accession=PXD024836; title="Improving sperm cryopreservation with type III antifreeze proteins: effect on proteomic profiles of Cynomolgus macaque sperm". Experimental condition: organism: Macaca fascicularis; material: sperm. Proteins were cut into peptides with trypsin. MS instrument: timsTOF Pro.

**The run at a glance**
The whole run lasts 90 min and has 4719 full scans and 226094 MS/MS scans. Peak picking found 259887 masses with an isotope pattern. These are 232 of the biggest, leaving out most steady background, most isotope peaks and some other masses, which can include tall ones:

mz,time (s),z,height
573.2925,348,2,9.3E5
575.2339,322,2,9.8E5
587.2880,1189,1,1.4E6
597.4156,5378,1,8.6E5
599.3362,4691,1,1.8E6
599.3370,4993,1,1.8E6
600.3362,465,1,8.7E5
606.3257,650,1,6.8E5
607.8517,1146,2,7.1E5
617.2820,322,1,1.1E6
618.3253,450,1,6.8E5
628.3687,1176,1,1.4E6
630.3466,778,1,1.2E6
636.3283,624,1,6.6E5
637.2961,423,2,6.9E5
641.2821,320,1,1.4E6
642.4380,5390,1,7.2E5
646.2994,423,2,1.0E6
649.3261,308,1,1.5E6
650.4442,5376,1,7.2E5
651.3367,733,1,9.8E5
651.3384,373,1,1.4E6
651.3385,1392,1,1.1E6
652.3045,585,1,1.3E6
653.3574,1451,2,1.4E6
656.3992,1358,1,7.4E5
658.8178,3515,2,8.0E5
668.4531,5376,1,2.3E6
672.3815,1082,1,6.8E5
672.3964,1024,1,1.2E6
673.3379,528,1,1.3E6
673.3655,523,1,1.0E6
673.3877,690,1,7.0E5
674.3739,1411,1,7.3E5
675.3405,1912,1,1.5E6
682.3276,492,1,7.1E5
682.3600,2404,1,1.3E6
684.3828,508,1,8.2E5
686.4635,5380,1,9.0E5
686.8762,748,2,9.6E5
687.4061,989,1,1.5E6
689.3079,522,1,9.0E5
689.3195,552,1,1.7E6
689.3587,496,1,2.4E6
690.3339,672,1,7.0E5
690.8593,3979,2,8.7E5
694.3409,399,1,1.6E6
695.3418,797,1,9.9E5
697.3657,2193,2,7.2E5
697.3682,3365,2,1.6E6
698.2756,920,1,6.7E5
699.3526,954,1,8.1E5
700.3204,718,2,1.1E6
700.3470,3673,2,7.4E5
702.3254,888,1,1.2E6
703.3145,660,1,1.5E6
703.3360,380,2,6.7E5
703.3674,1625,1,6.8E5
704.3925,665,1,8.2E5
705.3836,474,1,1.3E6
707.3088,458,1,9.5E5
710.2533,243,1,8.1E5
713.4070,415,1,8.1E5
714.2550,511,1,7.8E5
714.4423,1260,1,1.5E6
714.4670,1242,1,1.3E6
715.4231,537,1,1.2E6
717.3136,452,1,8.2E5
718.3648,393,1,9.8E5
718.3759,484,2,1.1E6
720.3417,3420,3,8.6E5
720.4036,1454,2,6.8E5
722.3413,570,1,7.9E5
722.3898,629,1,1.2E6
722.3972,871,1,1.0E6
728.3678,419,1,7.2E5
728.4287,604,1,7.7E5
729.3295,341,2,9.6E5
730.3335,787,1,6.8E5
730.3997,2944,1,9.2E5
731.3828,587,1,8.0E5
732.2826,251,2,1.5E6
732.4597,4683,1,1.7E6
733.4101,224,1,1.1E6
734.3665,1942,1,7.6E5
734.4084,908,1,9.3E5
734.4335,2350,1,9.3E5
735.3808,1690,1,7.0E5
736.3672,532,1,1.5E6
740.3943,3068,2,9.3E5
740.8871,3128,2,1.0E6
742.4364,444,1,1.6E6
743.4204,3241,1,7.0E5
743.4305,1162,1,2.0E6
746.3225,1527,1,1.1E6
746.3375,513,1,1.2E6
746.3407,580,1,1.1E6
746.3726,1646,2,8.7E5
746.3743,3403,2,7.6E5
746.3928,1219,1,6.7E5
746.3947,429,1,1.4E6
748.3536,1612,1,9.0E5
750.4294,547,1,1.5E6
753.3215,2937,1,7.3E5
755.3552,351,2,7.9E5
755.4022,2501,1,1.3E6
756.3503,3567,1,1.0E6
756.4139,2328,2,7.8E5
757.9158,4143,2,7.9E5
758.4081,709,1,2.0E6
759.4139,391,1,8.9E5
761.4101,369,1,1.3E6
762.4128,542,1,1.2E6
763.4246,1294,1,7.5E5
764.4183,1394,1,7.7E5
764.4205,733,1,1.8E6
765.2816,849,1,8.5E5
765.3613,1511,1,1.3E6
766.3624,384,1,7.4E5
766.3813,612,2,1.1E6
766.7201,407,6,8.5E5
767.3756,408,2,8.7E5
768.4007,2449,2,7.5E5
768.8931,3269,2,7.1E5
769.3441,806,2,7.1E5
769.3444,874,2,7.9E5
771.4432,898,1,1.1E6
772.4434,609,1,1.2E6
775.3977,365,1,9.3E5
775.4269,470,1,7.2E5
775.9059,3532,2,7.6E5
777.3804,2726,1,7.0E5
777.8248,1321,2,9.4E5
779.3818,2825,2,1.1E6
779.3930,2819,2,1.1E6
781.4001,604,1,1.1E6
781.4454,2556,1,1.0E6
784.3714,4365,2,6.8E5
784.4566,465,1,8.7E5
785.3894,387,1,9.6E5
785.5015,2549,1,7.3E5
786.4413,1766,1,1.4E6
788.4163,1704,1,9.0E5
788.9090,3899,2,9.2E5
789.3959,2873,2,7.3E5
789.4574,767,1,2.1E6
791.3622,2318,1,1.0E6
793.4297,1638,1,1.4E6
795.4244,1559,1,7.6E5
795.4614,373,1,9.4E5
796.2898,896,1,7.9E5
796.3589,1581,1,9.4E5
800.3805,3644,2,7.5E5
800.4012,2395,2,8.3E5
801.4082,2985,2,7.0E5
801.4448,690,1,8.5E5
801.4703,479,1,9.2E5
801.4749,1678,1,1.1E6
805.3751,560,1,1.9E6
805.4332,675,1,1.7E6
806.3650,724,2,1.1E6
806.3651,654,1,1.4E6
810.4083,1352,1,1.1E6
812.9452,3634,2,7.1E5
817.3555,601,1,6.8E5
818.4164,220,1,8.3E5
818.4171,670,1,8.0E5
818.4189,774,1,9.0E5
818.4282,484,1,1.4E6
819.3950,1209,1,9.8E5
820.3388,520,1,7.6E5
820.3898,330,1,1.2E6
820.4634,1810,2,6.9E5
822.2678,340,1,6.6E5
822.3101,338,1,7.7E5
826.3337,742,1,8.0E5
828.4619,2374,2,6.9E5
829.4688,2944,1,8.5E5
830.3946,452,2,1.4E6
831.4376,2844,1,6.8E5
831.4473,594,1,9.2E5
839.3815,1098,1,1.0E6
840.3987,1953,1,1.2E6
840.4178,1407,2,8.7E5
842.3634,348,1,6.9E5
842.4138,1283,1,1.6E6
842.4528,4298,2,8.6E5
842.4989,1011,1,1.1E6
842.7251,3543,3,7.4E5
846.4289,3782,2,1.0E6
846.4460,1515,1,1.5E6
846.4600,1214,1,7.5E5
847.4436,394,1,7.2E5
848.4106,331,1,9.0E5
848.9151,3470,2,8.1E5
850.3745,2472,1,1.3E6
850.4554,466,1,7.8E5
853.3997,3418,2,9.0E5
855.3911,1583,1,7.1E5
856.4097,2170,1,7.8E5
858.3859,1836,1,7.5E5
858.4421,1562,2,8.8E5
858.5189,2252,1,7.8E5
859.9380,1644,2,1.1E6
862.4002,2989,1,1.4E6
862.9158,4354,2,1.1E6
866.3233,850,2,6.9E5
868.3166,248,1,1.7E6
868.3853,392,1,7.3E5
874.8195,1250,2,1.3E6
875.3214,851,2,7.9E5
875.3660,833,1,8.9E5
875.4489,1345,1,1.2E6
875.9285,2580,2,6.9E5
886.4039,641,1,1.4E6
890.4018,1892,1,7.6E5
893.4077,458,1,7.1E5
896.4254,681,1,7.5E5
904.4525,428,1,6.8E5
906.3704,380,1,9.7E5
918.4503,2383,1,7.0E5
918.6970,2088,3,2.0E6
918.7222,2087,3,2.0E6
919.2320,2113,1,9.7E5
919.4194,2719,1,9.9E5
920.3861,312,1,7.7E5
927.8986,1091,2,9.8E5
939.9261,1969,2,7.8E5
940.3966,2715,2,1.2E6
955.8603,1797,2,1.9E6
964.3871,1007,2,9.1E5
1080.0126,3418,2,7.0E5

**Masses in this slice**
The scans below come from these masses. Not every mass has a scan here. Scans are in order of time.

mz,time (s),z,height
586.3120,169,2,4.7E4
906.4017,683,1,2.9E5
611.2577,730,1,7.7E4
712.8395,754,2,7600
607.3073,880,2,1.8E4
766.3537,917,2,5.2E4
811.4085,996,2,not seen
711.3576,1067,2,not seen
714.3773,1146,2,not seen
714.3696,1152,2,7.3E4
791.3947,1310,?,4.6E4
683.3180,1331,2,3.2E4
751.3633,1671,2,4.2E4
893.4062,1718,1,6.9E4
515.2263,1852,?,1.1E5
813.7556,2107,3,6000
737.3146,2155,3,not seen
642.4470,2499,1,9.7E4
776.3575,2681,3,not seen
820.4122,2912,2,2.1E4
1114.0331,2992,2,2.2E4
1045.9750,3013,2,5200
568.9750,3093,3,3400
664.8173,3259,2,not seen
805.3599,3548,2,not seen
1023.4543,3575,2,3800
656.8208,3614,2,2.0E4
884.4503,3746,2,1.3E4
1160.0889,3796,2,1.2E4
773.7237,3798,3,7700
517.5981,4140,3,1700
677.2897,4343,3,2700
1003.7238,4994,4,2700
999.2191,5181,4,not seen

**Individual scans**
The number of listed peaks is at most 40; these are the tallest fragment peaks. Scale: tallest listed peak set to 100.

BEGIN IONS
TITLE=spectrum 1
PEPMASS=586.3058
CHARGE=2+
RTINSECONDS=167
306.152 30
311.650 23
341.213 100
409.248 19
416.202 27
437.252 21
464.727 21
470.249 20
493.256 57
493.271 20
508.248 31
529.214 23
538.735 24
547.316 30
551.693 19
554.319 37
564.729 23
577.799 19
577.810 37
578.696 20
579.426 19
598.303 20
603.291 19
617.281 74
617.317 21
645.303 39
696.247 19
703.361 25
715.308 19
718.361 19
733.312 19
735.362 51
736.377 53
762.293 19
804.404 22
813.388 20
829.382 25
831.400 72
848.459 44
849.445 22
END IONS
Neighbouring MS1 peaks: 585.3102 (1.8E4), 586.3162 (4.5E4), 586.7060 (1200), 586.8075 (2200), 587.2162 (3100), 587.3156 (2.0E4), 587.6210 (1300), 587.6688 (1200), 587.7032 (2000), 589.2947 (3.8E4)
Plausible peptides:
  VSHLHQEPPK (0.99)
Ion assignments: 341.213 = y3; 470.249 = y4; 598.303 = y5; 735.362 = y6; 848.459 = y7; 493.271 = y8++; 437.252 = b4; 831.400 = b7; 416.202 = b7++; 464.727 = b8++; 718.361 = y6-NH3; 306.152 = b3-H2O; 813.388 = b7-H2O; 409.248 = a4; 577.799 = precursor-NH3++; 508.248 = internal-LHQE

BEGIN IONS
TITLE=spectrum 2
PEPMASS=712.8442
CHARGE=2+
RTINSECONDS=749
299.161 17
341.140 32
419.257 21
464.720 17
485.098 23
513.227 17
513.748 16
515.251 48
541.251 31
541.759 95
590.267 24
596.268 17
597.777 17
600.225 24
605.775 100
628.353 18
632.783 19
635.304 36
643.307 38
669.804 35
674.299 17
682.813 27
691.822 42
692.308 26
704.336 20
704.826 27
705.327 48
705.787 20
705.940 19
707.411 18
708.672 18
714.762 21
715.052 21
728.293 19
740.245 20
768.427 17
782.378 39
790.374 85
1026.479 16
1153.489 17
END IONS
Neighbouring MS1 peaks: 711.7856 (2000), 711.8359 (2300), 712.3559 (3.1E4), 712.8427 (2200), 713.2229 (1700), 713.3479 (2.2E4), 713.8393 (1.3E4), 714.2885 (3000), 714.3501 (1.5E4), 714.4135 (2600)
Plausible peptides:
  TLEGPHFQPNER (0.90)
Ion assignments: 515.251 = y4; 643.307 = y5; 790.374 = y6; 541.251 = y9++; 605.775 = y10++; 635.304 = b6; 782.378 = b7; 341.140 = internal-PNE

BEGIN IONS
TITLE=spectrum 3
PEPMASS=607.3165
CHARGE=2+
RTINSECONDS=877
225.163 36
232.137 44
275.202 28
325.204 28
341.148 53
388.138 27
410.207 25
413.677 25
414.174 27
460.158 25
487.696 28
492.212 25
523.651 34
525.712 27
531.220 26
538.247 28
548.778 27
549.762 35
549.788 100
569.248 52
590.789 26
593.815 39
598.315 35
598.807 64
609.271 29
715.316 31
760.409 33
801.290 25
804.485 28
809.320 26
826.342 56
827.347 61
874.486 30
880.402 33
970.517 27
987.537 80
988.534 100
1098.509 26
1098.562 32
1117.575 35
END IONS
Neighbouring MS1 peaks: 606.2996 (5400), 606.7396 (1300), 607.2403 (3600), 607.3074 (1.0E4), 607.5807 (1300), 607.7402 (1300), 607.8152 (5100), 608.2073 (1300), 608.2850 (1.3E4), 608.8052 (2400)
Plausible peptides:
  PENLDEQIKK (0.99)
Ion assignments: 275.202 = y2; 760.409 = y6; 987.537 = y8; 341.148 = b3; 569.248 = b5; 826.342 = b7; 970.517 = y8-NH3; 1098.562 = y9-H2O; 549.788 = y9-H2O++; 809.320 = b7-NH3; 598.315 = precursor-H2O++; 598.807 = precursor-NH3++

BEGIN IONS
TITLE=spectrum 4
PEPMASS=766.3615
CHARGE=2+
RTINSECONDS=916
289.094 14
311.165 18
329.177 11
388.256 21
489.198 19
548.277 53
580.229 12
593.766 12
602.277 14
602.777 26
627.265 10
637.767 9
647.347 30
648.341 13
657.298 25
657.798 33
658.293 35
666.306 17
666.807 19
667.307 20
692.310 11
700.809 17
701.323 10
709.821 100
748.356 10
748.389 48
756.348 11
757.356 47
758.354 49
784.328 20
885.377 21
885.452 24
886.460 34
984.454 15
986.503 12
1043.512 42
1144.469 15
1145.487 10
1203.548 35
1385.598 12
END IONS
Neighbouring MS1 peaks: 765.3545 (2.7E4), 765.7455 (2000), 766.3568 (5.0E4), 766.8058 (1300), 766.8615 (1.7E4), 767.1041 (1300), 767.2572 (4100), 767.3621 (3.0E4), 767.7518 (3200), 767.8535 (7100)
Plausible peptides:
  ISQC(cam)GTHTVC(cam)QLK (0.99)
Ion assignments: 388.256 = y3; 548.277 = y4; 647.347 = y5; 748.389 = y6; 885.452 = y7; 986.503 = y8; 1043.512 = y9; 1203.548 = y10; 602.277 = y10++; 666.306 = y11++; 709.821 = y12++; 329.177 = b3; 489.198 = b4; 784.328 = b7; 885.377 = b8; 984.454 = b9; 1144.469 = b10; 1385.598 = b12; 593.766 = y10-NH3++; 657.298 = y11-H2O++; 657.798 = y11-NH3++; 700.809 = y12-H2O++; 701.323 = y12-NH3++; 311.165 = b3-H2O; 757.356 = precursor-H2O++; 289.094 = internal-QC(cam); 666.807 = y11++ iso1; 667.307 = y11++ iso2

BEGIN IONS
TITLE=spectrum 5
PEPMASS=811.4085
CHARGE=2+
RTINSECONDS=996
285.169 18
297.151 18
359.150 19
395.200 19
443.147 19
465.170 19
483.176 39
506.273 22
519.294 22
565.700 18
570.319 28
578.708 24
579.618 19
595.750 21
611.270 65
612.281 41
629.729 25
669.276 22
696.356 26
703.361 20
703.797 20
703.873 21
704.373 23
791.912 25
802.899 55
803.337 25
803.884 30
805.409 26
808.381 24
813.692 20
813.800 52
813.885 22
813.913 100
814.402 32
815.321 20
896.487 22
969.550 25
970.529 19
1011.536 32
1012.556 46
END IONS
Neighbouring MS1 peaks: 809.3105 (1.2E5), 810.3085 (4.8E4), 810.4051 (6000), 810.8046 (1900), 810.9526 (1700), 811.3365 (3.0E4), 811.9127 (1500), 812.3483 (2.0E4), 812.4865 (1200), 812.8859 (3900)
Plausible peptides: none found

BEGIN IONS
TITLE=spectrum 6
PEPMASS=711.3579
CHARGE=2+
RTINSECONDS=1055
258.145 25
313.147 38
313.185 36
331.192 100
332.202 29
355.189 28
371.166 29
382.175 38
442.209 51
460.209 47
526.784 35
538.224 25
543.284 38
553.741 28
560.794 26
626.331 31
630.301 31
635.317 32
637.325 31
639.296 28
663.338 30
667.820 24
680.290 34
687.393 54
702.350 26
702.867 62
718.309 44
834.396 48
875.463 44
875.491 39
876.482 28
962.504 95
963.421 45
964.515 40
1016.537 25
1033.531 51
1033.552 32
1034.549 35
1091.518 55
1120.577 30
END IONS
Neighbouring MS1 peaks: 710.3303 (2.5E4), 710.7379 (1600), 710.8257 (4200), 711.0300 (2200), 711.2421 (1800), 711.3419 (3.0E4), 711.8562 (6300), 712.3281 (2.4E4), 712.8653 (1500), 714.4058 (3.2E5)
Plausible peptides:
  PGFSASSTVEKPSK (0.99)
Ion assignments: 331.192 = y3; 687.393 = y6; 875.491 = y8; 962.504 = y9; 1033.552 = y10; 1120.577 = y11; 560.794 = y11++; 460.209 = b5; 834.396 = b9; 963.421 = b10; 1091.518 = b11; 313.185 = y3-H2O; 1016.537 = y10-NH3; 371.166 = b4-H2O; 442.209 = b5-H2O; 702.350 = precursor-H2O++; 702.867 = precursor-NH3++; 258.145 = internal-EK; 1034.549 = y10 iso1

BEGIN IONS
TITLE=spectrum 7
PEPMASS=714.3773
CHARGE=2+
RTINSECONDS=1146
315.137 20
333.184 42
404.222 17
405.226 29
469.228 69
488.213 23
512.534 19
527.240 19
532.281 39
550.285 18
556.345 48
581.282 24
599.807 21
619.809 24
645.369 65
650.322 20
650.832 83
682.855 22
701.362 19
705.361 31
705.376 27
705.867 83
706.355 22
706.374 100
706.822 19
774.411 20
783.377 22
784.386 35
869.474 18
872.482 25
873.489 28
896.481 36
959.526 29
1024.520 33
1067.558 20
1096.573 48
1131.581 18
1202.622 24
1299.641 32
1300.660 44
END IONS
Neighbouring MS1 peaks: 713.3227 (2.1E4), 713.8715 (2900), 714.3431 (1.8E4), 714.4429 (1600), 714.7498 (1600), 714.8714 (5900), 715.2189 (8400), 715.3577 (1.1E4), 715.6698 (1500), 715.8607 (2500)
Plausible peptides:
  KPAGDSVQLGAAWK (0.99)
Ion assignments: 404.222 = y3; 532.281 = y5; 645.369 = y6; 872.482 = y8; 959.526 = y9; 1131.581 = y11; 1202.622 = y12; 896.481 = b9; 705.376 = precursor-H2O++; 705.867 = precursor-NH3++; 527.240 = internal-PAGDSV; 706.374 = precursor-NH3++ iso1; 873.489 = y8 iso1

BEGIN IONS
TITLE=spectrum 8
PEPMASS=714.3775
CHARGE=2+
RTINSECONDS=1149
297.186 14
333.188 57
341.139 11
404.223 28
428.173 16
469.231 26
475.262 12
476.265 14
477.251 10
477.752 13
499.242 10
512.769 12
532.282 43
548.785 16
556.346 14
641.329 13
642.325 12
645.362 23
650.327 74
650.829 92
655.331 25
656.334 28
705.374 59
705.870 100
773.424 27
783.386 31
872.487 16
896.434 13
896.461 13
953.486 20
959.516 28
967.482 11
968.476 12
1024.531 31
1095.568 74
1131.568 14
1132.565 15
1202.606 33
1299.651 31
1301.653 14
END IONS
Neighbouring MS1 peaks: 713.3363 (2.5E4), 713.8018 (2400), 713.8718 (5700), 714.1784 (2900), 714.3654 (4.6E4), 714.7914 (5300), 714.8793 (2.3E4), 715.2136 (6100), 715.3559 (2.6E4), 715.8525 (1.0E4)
The same precursor as scan 7 and at about the same time. The peaks in common include that scan's b9, y3, y5, y6, y8, y9, y11 and y12.
Plausible peptides:
  KPAGDSVQLGAAWK (0.99)
Ion assignments: 333.188 = y2; 404.223 = y3; 475.262 = y4; 532.282 = y5; 645.362 = y6; 773.424 = y7; 872.487 = y8; 959.516 = y9; 1131.568 = y11; 1202.606 = y12; 1299.651 = y13; 650.327 = y13++; 297.186 = b3; 469.231 = b5; 655.331 = b7; 783.386 = b8; 896.461 = b9; 953.486 = b10; 477.251 = b10++; 1024.531 = b11; 512.769 = b11++; 1095.568 = b12; 641.329 = b13++; 705.374 = precursor-H2O++; 705.870 = precursor-NH3++; 341.139 = internal-PAGD; 428.173 = internal-PAGDS; 650.829 = y13++ iso1; 1132.565 = y11 iso1

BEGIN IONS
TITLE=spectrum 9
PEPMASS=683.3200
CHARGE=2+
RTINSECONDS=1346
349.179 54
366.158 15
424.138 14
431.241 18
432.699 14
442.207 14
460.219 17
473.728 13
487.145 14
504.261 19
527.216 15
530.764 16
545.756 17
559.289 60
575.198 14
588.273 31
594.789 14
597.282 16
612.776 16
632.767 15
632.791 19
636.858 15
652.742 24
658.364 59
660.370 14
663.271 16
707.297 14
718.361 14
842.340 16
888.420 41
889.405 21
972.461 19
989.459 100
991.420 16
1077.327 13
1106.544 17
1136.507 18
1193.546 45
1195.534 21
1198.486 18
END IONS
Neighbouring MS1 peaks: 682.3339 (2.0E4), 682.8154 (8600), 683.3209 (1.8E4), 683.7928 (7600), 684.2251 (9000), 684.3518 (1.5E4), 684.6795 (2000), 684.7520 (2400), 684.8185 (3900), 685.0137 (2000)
Plausible peptides:
  TAGFTDDVGAFHK (0.99)
Ion assignments: 431.241 = y3; 559.289 = y5; 658.364 = y6; 888.420 = y8; 989.459 = y9; 1136.507 = y10; 1193.546 = y11; 597.282 = y11++; 632.791 = y12++; 972.461 = y9-NH3; 588.273 = y11-H2O++; 460.219 = b5-H2O

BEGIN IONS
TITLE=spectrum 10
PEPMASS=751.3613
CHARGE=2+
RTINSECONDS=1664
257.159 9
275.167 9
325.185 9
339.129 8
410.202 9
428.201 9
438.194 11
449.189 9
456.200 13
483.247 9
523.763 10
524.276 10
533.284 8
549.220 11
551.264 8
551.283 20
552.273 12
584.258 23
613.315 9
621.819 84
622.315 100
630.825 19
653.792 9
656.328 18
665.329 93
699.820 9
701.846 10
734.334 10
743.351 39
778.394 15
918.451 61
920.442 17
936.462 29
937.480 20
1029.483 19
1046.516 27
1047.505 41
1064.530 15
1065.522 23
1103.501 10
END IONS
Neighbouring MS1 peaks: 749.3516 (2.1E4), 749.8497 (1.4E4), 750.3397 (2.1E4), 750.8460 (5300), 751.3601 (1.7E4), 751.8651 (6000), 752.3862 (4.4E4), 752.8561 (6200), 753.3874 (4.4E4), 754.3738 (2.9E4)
Plausible peptides:
  GDSPVQGT(-h2o)INFEQK (0.75)
  GDS(-h2o)PVQGTINFEQK (0.05)
  GD(-h2o)SPVQGTINFEQK (0.05)
Same sequence; the site is what is uncertain.
Ion assignments (top candidate): 275.167 = y2; 551.283 = y4; 665.329 = y5; 778.394 = y6; 918.451 = y8; 1046.516 = y9; 523.763 = y9++; 621.819 = y11++; 456.200 = b5; 584.258 = b6; 257.159 = y2-H2O; 1029.483 = y9-NH3; 613.315 = y11-NH3++; 656.328 = y12-H2O++; 339.129 = b4-H2O; 438.194 = b5-H2O; 325.185 = internal-PVQ; 622.315 = y11++ iso1

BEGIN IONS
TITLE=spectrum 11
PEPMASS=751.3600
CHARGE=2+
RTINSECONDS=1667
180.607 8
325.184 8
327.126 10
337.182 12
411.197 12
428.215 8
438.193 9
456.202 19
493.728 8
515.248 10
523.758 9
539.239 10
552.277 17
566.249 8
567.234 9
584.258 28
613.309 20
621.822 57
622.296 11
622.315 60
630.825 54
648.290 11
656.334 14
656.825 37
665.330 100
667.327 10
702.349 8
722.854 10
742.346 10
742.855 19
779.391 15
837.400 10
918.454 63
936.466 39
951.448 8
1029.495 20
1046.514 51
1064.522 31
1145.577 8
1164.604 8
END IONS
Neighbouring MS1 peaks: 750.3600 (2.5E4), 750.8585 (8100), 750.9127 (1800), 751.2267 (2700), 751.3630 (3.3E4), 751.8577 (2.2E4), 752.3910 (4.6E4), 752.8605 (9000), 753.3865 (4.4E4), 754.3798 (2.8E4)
Plausible peptides:
  GDSPVQGT(-h2o)INFEQK (0.75)
  GDSPVQGTINFE(-h2o)QK (0.05)
  something unlisted (0.20)
Same sequence; the site is what is uncertain.
Ion assignments (top candidate): 665.330 = y5; 918.454 = y8; 1046.514 = y9; 523.758 = y9++; 1145.577 = y10; 621.822 = y11++; 722.854 = y13++; 456.202 = b5; 584.258 = b6; 837.400 = b9; 951.448 = b10; 648.290 = y5-NH3; 1029.495 = y9-NH3; 515.248 = y9-NH3++; 613.309 = y11-NH3++; 656.334 = y12-H2O++; 656.825 = y12-NH3++; 438.193 = b5-H2O; 566.249 = b6-H2O; 567.234 = b6-NH3; 742.346 = precursor-H2O++; 742.855 = precursor-NH3++; 325.184 = internal-PVQ

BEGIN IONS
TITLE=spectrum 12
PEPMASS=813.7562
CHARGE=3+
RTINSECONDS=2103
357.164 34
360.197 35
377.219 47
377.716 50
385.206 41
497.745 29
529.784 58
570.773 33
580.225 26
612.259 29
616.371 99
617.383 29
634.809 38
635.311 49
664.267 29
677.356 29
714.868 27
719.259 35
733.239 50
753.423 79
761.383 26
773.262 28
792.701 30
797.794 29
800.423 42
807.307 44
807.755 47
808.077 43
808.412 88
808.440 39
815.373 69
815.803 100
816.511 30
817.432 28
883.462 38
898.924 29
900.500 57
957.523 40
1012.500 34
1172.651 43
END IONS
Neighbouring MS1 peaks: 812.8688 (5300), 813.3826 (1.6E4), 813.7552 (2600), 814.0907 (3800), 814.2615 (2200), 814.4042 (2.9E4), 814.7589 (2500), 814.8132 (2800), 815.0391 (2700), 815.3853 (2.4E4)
Plausible peptides:
  LRDQIQEQEQITGFHTLAGVR (0.90)
Ion assignments: 616.371 = y6; 753.423 = y7; 377.219 = y7++; 900.500 = y8; 957.523 = y9; 529.784 = y10++; 714.868 = y13++; 377.716 = b6++; 883.462 = b7; 570.773 = b9++; 634.809 = b10++; 497.745 = b8-NH3++; 761.383 = b13-H2O++; 807.755 = precursor-H2O+++; 808.077 = precursor-NH3+++; 635.311 = b10++ iso1; 808.412 = precursor-NH3+++ iso1

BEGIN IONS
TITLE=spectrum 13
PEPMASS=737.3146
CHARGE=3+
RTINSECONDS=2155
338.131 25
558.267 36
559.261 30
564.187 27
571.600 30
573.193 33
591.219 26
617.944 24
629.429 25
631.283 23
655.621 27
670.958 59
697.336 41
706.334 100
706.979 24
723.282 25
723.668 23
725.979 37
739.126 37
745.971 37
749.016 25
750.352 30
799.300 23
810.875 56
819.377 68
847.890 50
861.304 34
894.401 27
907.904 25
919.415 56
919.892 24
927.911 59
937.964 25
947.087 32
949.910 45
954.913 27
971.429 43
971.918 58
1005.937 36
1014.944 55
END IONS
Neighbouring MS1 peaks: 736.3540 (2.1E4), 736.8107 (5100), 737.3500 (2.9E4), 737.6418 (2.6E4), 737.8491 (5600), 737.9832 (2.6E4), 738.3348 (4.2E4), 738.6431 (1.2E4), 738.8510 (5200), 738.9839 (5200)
Plausible peptides:
  ATFHTPFSHLGQSPEGC(cam)SSY (0.90)
Ion assignments: 573.193 = y5; 799.300 = y7; 558.267 = b5; 706.334 = b13++; 819.377 = b15++; 847.890 = b16++; 927.911 = b17++; 971.429 = b18++; 1014.944 = b19++; 338.131 = y3-H2O; 697.336 = b13-H2O++; 810.875 = b15-NH3++; 919.415 = b17-NH3++; 1005.937 = b19-H2O++

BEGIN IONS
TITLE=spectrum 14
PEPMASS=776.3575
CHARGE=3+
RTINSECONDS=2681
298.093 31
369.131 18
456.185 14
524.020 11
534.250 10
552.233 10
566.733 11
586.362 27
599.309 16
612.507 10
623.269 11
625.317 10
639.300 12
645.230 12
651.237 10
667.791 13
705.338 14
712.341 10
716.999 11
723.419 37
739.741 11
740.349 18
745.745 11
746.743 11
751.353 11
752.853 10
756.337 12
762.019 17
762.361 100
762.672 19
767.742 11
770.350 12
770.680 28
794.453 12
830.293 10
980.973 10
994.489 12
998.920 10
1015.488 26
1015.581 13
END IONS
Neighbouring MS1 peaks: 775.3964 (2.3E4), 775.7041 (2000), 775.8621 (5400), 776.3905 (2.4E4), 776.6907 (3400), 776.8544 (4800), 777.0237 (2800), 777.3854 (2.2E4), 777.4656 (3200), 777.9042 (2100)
Plausible peptides:
  C(cam)HAFEK(carb)EWIEC(cam)AHGIGAIR (0.35)
  something unlisted (0.65)
Ion assignments: 586.362 = y6; 723.419 = y7; 794.453 = y8; 1015.488 = y17++; 298.093 = b2; 369.131 = b3; 645.230 = b5; 770.350 = precursor-H2O+++; 770.680 = precursor-NH3+++

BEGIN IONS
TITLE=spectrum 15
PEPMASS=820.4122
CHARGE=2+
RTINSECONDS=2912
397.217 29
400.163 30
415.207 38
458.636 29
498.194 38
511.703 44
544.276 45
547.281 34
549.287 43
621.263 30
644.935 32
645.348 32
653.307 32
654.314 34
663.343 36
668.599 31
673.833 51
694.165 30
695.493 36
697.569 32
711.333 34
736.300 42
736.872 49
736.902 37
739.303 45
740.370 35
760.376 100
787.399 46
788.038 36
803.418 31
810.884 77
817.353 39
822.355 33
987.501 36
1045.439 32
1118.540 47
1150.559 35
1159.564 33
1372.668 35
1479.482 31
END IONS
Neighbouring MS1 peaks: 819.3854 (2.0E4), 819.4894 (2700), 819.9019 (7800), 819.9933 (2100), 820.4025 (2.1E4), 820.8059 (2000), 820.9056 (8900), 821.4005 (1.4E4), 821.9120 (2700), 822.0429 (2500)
Plausible peptides:
  PAVQQENLDEDLIR (0.70)
  something unlisted (0.30)
Ion assignments: 645.348 = y5; 760.376 = y6; 987.501 = y8; 1372.668 = y11

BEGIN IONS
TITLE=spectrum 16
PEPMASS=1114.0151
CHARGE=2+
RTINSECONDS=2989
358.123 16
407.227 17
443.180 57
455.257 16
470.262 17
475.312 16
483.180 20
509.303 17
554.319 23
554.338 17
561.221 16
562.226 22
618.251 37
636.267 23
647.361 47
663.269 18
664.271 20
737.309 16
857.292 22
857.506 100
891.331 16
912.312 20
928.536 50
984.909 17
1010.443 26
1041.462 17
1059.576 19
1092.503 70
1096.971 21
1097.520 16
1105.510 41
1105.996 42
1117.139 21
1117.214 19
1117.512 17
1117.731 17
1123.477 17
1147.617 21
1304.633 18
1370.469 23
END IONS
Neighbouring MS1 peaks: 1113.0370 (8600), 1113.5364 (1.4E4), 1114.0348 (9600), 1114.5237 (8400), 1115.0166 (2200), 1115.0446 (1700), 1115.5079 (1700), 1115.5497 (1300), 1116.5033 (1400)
Plausible peptides:
  AANDAGYFNDEMAPIEVKTK(carb) (0.30)
  AANDAGYFNDEMAPIEVK(carb)TK (0.10)
  something unlisted (0.60)
Same sequence; the site is what is uncertain.
Ion assignments (top candidate): 647.361 = y5; 857.506 = y7; 928.536 = y8; 1059.576 = y9; 443.180 = b5; 663.269 = b7; 483.180 = b6-NH3; 1010.443 = b19-H2O++; 1105.510 = precursor-NH3++

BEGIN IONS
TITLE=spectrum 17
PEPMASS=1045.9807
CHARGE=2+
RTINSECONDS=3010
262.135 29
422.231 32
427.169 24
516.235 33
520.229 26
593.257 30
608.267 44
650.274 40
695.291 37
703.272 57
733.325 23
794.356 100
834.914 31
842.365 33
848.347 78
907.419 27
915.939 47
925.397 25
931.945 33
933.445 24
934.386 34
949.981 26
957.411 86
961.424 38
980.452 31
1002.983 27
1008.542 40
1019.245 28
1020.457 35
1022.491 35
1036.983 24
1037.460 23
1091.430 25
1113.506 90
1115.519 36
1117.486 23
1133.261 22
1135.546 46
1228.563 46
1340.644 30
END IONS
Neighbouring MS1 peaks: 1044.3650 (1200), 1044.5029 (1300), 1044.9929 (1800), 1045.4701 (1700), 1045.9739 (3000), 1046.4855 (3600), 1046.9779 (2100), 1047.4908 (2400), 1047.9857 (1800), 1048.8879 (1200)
Plausible peptides:
  TTSTQMTNIGVYVSNMTDK (0.90)
Ion assignments: 262.135 = y2; 608.267 = y5; 695.291 = y6; 794.356 = y7; 957.411 = y8; 1113.506 = y10; 1340.644 = y12; 650.274 = b6; 520.229 = y9-NH3++; 842.365 = y15-NH3++; 848.347 = b8-NH3; 961.424 = b9-NH3; 1117.486 = b11-NH3; 1036.983 = precursor-H2O++; 1037.460 = precursor-NH3++

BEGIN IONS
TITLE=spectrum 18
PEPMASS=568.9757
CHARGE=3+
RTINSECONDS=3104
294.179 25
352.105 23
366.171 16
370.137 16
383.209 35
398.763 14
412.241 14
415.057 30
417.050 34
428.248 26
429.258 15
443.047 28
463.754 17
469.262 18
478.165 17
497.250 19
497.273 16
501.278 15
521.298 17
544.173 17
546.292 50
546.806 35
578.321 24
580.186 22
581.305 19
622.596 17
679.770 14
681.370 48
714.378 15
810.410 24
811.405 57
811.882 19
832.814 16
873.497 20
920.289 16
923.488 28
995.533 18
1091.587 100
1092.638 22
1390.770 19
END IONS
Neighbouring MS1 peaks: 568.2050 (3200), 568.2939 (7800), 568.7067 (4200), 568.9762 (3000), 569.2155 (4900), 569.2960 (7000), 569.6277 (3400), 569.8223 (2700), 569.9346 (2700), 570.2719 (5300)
Plausible peptides:
  SVQSIVPALEIANAHR (0.90)
Ion assignments: 383.209 = y3; 497.250 = y4; 681.370 = y6; 810.410 = y7; 923.488 = y8; 1091.587 = y10; 546.292 = y10++; 1390.770 = y13

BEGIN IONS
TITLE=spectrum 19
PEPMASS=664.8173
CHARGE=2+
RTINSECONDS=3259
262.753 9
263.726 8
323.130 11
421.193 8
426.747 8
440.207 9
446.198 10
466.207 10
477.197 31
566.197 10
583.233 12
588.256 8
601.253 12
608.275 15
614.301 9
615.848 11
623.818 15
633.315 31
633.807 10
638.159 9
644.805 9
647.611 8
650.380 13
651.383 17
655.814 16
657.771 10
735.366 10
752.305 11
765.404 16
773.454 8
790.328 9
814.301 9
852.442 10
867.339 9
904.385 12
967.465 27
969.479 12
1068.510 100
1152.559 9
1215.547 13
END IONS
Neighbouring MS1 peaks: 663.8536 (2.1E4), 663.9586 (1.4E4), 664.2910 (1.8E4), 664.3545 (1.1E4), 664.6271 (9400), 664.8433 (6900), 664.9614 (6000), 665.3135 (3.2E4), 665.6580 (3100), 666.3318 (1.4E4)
Plausible peptides:
  LM(ox)TDSDFVSAVK (0.99)
Ion assignments: 650.380 = y6; 765.404 = y7; 852.442 = y8; 967.465 = y9; 1068.510 = y10; 1215.547 = y11; 608.275 = y11++; 477.197 = b4; 655.814 = precursor-H2O++

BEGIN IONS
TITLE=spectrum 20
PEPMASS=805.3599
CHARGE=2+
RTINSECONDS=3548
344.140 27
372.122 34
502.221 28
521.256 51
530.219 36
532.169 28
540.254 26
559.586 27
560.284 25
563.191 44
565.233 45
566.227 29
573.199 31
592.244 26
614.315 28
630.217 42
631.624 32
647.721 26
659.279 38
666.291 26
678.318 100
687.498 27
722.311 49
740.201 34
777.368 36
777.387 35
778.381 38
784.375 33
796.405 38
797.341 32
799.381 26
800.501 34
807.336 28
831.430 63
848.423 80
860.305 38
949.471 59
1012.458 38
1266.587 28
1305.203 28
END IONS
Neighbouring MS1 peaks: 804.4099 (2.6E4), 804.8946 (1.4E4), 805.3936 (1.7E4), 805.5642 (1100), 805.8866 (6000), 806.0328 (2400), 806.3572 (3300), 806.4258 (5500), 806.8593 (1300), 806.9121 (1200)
Plausible peptides:
  VEDWMTAVLNEM(ox)R (0.99)
Ion assignments: 565.233 = y4; 678.318 = y5; 777.387 = y6; 848.423 = y7; 949.471 = y8; 1266.587 = y10; 344.140 = b3; 530.219 = b4

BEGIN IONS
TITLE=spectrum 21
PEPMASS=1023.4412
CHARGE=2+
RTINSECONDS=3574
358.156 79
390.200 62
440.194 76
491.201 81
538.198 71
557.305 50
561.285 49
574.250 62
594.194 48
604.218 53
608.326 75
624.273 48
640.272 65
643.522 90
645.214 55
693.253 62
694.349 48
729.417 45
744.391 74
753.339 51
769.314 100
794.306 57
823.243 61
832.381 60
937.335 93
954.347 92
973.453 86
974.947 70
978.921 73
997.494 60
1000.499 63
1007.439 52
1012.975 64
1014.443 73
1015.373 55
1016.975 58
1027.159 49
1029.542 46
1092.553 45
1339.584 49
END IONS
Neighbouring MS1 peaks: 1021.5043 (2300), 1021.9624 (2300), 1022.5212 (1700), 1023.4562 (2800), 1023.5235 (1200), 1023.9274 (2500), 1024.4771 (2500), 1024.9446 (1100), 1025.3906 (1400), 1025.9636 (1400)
Plausible peptides:
  IDDFSESC(cam)PLLEMM(ox)TNK (0.55)
  IDDFSESC(cam)PLLEM(ox)MTNK (0.35)
Same sequence; the site is what is uncertain.
Ion assignments (top candidate): 640.272 = y5; 769.314 = y6; 1092.553 = y9; 1339.584 = y11; 491.201 = b4; 794.306 = b7; 954.347 = b8; 1014.443 = precursor-H2O++

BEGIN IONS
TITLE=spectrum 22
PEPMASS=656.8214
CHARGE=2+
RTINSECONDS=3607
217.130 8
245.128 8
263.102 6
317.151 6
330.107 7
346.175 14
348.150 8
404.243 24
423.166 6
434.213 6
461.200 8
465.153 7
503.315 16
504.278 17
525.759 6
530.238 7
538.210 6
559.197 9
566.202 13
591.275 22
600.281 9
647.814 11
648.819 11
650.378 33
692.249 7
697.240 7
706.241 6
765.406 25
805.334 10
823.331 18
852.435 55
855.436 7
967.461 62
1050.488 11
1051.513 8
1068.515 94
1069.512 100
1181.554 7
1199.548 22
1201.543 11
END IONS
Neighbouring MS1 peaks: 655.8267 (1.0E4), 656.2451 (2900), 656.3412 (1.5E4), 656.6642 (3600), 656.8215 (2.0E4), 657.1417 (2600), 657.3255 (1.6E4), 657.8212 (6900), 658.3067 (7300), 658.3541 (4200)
Against scan 19, this peptide measures about 15.99 Da lighter. Recurring here: scan 19's y6, y7, y8, y9 and y10. Moved by the same mass, divided by the ion's charge: that scan's b4 to 461.200, y11 to 1199.548, y11++ to 600.281.
Plausible peptides:
  LMTDSDFVSAVK (0.99)
Ion assignments: 404.243 = y4; 503.315 = y5; 650.378 = y6; 765.406 = y7; 852.435 = y8; 967.461 = y9; 1068.515 = y10; 1199.548 = y11; 600.281 = y11++; 245.128 = b2; 346.175 = b3; 461.200 = b4; 1050.488 = y10-H2O; 525.759 = y10-H2O++; 591.275 = y11-H2O++; 647.814 = precursor-H2O++; 465.153 = internal-DSDF; 1069.512 = y10 iso1

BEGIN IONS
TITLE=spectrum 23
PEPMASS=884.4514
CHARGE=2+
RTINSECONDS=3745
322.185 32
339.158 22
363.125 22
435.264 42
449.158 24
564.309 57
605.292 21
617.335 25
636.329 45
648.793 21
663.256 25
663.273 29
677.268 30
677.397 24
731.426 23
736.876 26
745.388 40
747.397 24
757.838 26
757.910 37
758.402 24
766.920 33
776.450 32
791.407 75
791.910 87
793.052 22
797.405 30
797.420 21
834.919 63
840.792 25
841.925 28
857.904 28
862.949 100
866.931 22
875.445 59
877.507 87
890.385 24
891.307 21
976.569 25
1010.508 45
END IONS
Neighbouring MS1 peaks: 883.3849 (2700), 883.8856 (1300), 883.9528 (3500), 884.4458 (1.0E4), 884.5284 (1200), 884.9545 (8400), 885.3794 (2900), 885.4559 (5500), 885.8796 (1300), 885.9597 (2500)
Plausible peptides:
  VSPVDFLQHQGWGGIK (0.80)
  something unlisted (0.20)
Ion assignments: 617.335 = y6; 745.388 = y7; 1010.508 = y9; 791.407 = y14++; 834.919 = y15++; 758.402 = b7; 875.445 = precursor-H2O++; 791.910 = y14++ iso1

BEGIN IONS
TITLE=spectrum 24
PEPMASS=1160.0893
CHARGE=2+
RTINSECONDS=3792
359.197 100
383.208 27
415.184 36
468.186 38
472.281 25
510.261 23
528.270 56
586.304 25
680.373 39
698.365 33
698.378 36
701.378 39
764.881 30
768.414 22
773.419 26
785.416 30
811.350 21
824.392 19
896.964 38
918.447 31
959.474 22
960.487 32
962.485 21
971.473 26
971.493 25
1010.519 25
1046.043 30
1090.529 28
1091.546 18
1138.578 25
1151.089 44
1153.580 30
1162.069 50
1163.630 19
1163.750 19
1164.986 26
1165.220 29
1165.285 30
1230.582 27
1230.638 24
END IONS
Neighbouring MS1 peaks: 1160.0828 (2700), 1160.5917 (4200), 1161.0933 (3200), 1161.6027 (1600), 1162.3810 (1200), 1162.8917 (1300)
Plausible peptides:
  TQAGGLGISGFTTGLGEATAGLPSR (0.60)
  something unlisted (0.40)
Ion assignments: 472.281 = y4; 528.270 = b6; 698.378 = b8; 785.416 = b9; 510.261 = b6-H2O; 680.373 = b8-H2O; 971.493 = b11-H2O; 1151.089 = precursor-H2O++

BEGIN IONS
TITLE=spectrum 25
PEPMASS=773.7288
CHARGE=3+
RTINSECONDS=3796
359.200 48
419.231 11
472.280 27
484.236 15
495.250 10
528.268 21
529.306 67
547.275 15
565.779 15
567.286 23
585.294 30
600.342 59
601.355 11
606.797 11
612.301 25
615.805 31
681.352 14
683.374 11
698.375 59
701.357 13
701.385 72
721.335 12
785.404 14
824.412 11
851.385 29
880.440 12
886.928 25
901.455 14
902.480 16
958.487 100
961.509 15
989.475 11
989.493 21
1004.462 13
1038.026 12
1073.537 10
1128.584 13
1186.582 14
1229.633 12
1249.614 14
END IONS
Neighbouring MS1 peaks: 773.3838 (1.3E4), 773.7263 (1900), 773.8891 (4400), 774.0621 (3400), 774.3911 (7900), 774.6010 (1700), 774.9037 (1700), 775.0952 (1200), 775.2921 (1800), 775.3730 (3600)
Plausible peptides:
  TQAGGLGISGFTTGLGEATAGLPSR (0.99)
Ion assignments: 359.200 = y3; 472.280 = y4; 529.306 = y5; 600.342 = y6; 701.385 = y7; 901.455 = y9; 958.487 = y10; 1128.584 = y12; 1229.633 = y13; 528.268 = b6; 585.294 = b7; 698.375 = b8; 785.404 = b9; 989.493 = b11; 683.374 = y7-H2O; 606.797 = y13-NH3++; 567.286 = b7-H2O; 681.352 = b8-NH3; 824.412 = b10-H2O

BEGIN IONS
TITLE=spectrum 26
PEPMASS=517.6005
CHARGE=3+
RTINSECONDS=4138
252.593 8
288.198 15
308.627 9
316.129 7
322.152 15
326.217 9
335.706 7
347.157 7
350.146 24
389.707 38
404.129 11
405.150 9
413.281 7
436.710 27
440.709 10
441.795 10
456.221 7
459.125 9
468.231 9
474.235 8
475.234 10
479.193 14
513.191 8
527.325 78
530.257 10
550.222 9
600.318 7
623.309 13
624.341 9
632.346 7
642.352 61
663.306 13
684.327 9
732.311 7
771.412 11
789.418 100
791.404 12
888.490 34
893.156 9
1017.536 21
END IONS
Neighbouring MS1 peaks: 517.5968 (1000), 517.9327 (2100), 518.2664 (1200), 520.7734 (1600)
Plausible peptides:
  IAYWEVFDGT(-h2o)VIR (0.85)
  something unlisted (0.15)
Ion assignments: 288.198 = y2; 527.325 = y5; 642.352 = y6; 789.418 = y7; 888.490 = y8; 1017.536 = y9; 663.306 = b5; 624.341 = y6-H2O; 771.412 = y7-H2O; 316.129 = internal-WE; 322.152 = internal-YW-CO; 350.146 = internal-YW; 550.222 = internal-AYWE

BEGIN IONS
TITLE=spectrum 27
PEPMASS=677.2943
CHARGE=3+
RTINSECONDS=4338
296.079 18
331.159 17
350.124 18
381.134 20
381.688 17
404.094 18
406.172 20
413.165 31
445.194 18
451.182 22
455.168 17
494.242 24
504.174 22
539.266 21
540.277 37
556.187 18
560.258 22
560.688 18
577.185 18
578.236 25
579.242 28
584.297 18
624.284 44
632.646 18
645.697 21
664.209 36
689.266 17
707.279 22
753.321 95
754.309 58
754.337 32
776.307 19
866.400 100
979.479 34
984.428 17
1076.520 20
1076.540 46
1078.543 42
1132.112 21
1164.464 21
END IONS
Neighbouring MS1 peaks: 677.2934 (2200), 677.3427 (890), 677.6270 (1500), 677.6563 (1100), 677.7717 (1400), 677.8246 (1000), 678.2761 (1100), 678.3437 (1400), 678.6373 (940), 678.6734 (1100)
Plausible peptides:
  IDDFSESC(cam)PLLEMMTNK (0.90)
Ion assignments: 624.284 = y5; 753.321 = y6; 866.400 = y7; 979.479 = y8; 1076.540 = y9; 578.236 = b5; 707.279 = b6; 1164.464 = b10; 689.266 = b6-H2O; 776.307 = b7-H2O

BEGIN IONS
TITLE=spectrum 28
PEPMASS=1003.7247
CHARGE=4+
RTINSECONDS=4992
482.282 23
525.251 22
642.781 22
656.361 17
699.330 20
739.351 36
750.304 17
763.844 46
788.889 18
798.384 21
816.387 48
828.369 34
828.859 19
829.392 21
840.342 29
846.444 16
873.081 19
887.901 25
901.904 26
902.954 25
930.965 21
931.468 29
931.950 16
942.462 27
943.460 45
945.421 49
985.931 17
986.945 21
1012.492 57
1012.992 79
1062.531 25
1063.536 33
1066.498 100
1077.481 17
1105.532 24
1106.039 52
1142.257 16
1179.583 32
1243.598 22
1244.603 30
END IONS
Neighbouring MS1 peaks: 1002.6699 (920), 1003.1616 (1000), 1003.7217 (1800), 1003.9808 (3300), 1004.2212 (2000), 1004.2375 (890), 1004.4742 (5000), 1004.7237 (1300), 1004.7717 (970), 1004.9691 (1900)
Plausible peptides:
  EKADVLC(cam)PGGC(cam)PLEEFSVYGNIVYASVSSIC(cam)GAAVHR (0.90)
Ion assignments: 482.282 = y4; 1243.598 = y12; 739.351 = y14++; 788.889 = y15++; 930.965 = y18++; 1012.492 = y19++; 1105.532 = y21++; 829.392 = y23+++; 942.462 = y26+++; 656.361 = b6; 816.387 = b7; 642.781 = b12++; 699.330 = b13++; 763.844 = b14++; 828.369 = b15++; 901.904 = b16++; 945.421 = b17++; 798.384 = b7-H2O; 985.931 = b18-H2O++; 931.468 = y18++ iso1; 1012.992 = y19++ iso1; 1106.039 = y21++ iso1; 1244.603 = y12 iso1

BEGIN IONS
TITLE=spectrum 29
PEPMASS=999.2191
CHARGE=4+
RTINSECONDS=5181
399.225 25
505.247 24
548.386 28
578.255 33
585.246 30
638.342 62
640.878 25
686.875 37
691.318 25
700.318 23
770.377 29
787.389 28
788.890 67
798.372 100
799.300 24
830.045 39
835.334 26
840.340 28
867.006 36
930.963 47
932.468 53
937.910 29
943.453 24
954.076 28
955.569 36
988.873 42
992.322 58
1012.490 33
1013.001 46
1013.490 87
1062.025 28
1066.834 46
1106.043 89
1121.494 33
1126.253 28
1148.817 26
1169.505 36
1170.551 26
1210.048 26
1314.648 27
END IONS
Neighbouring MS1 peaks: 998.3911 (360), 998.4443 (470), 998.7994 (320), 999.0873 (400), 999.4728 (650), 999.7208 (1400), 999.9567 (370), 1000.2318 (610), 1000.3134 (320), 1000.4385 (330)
Plausible peptides: no reliable match

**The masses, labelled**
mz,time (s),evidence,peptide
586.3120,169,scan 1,VSHLHQEPPK
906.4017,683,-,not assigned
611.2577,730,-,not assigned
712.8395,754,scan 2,TLEGPHFQPNER
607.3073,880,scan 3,PENLDEQIKK
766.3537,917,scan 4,ISQC(cam)GTHTVC(cam)QLK
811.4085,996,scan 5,not assigned
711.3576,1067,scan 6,PGFSASSTVEKPSK
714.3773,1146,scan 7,KPAGDSVQLGAAWK
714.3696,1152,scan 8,KPAGDSVQLGAAWK
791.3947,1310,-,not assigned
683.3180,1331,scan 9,TAGFTDDVGAFHK
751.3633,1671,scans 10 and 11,GDSPVQGT(-h2o)INFEQK (site uncertain)
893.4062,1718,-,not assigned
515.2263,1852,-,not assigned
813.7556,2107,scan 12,LRDQIQEQEQITGFHTLAGVR
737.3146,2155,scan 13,ATFHTPFSHLGQSPEGC(cam)SSY
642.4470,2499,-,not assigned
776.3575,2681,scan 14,C(cam)HAFEK(carb)EWIEC(cam)AHGIGAIR (only a guess)
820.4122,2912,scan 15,PAVQQENLDEDLIR (uncertain)
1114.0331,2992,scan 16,AANDAGYFNDEMAPIEVKTK(carb) (only a guess)
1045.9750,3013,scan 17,TTSTQMTNIGVYVSNMTDK
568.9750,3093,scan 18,SVQSIVPALEIANAHR
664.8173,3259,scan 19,LM(ox)TDSDFVSAVK
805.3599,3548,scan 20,VEDWMTAVLNEM(ox)R
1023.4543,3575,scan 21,IDDFSESC(cam)PLLEMM(ox)TNK (site uncertain)
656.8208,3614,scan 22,LMTDSDFVSAVK
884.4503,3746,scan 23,VSPVDFLQHQGWGGIK (uncertain)
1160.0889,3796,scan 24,TQAGGLGISGFTTGLGEATAGLPSR (uncertain)
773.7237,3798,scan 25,TQAGGLGISGFTTGLGEATAGLPSR
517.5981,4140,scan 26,IAYWEVFDGT(-h2o)VIR
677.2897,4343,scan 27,IDDFSESC(cam)PLLEMMTNK
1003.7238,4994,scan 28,EKADVLC(cam)PGGC(cam)PLEEFSVYGNIVYASVSSIC(cam)GAAVHR
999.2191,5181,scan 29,not assigned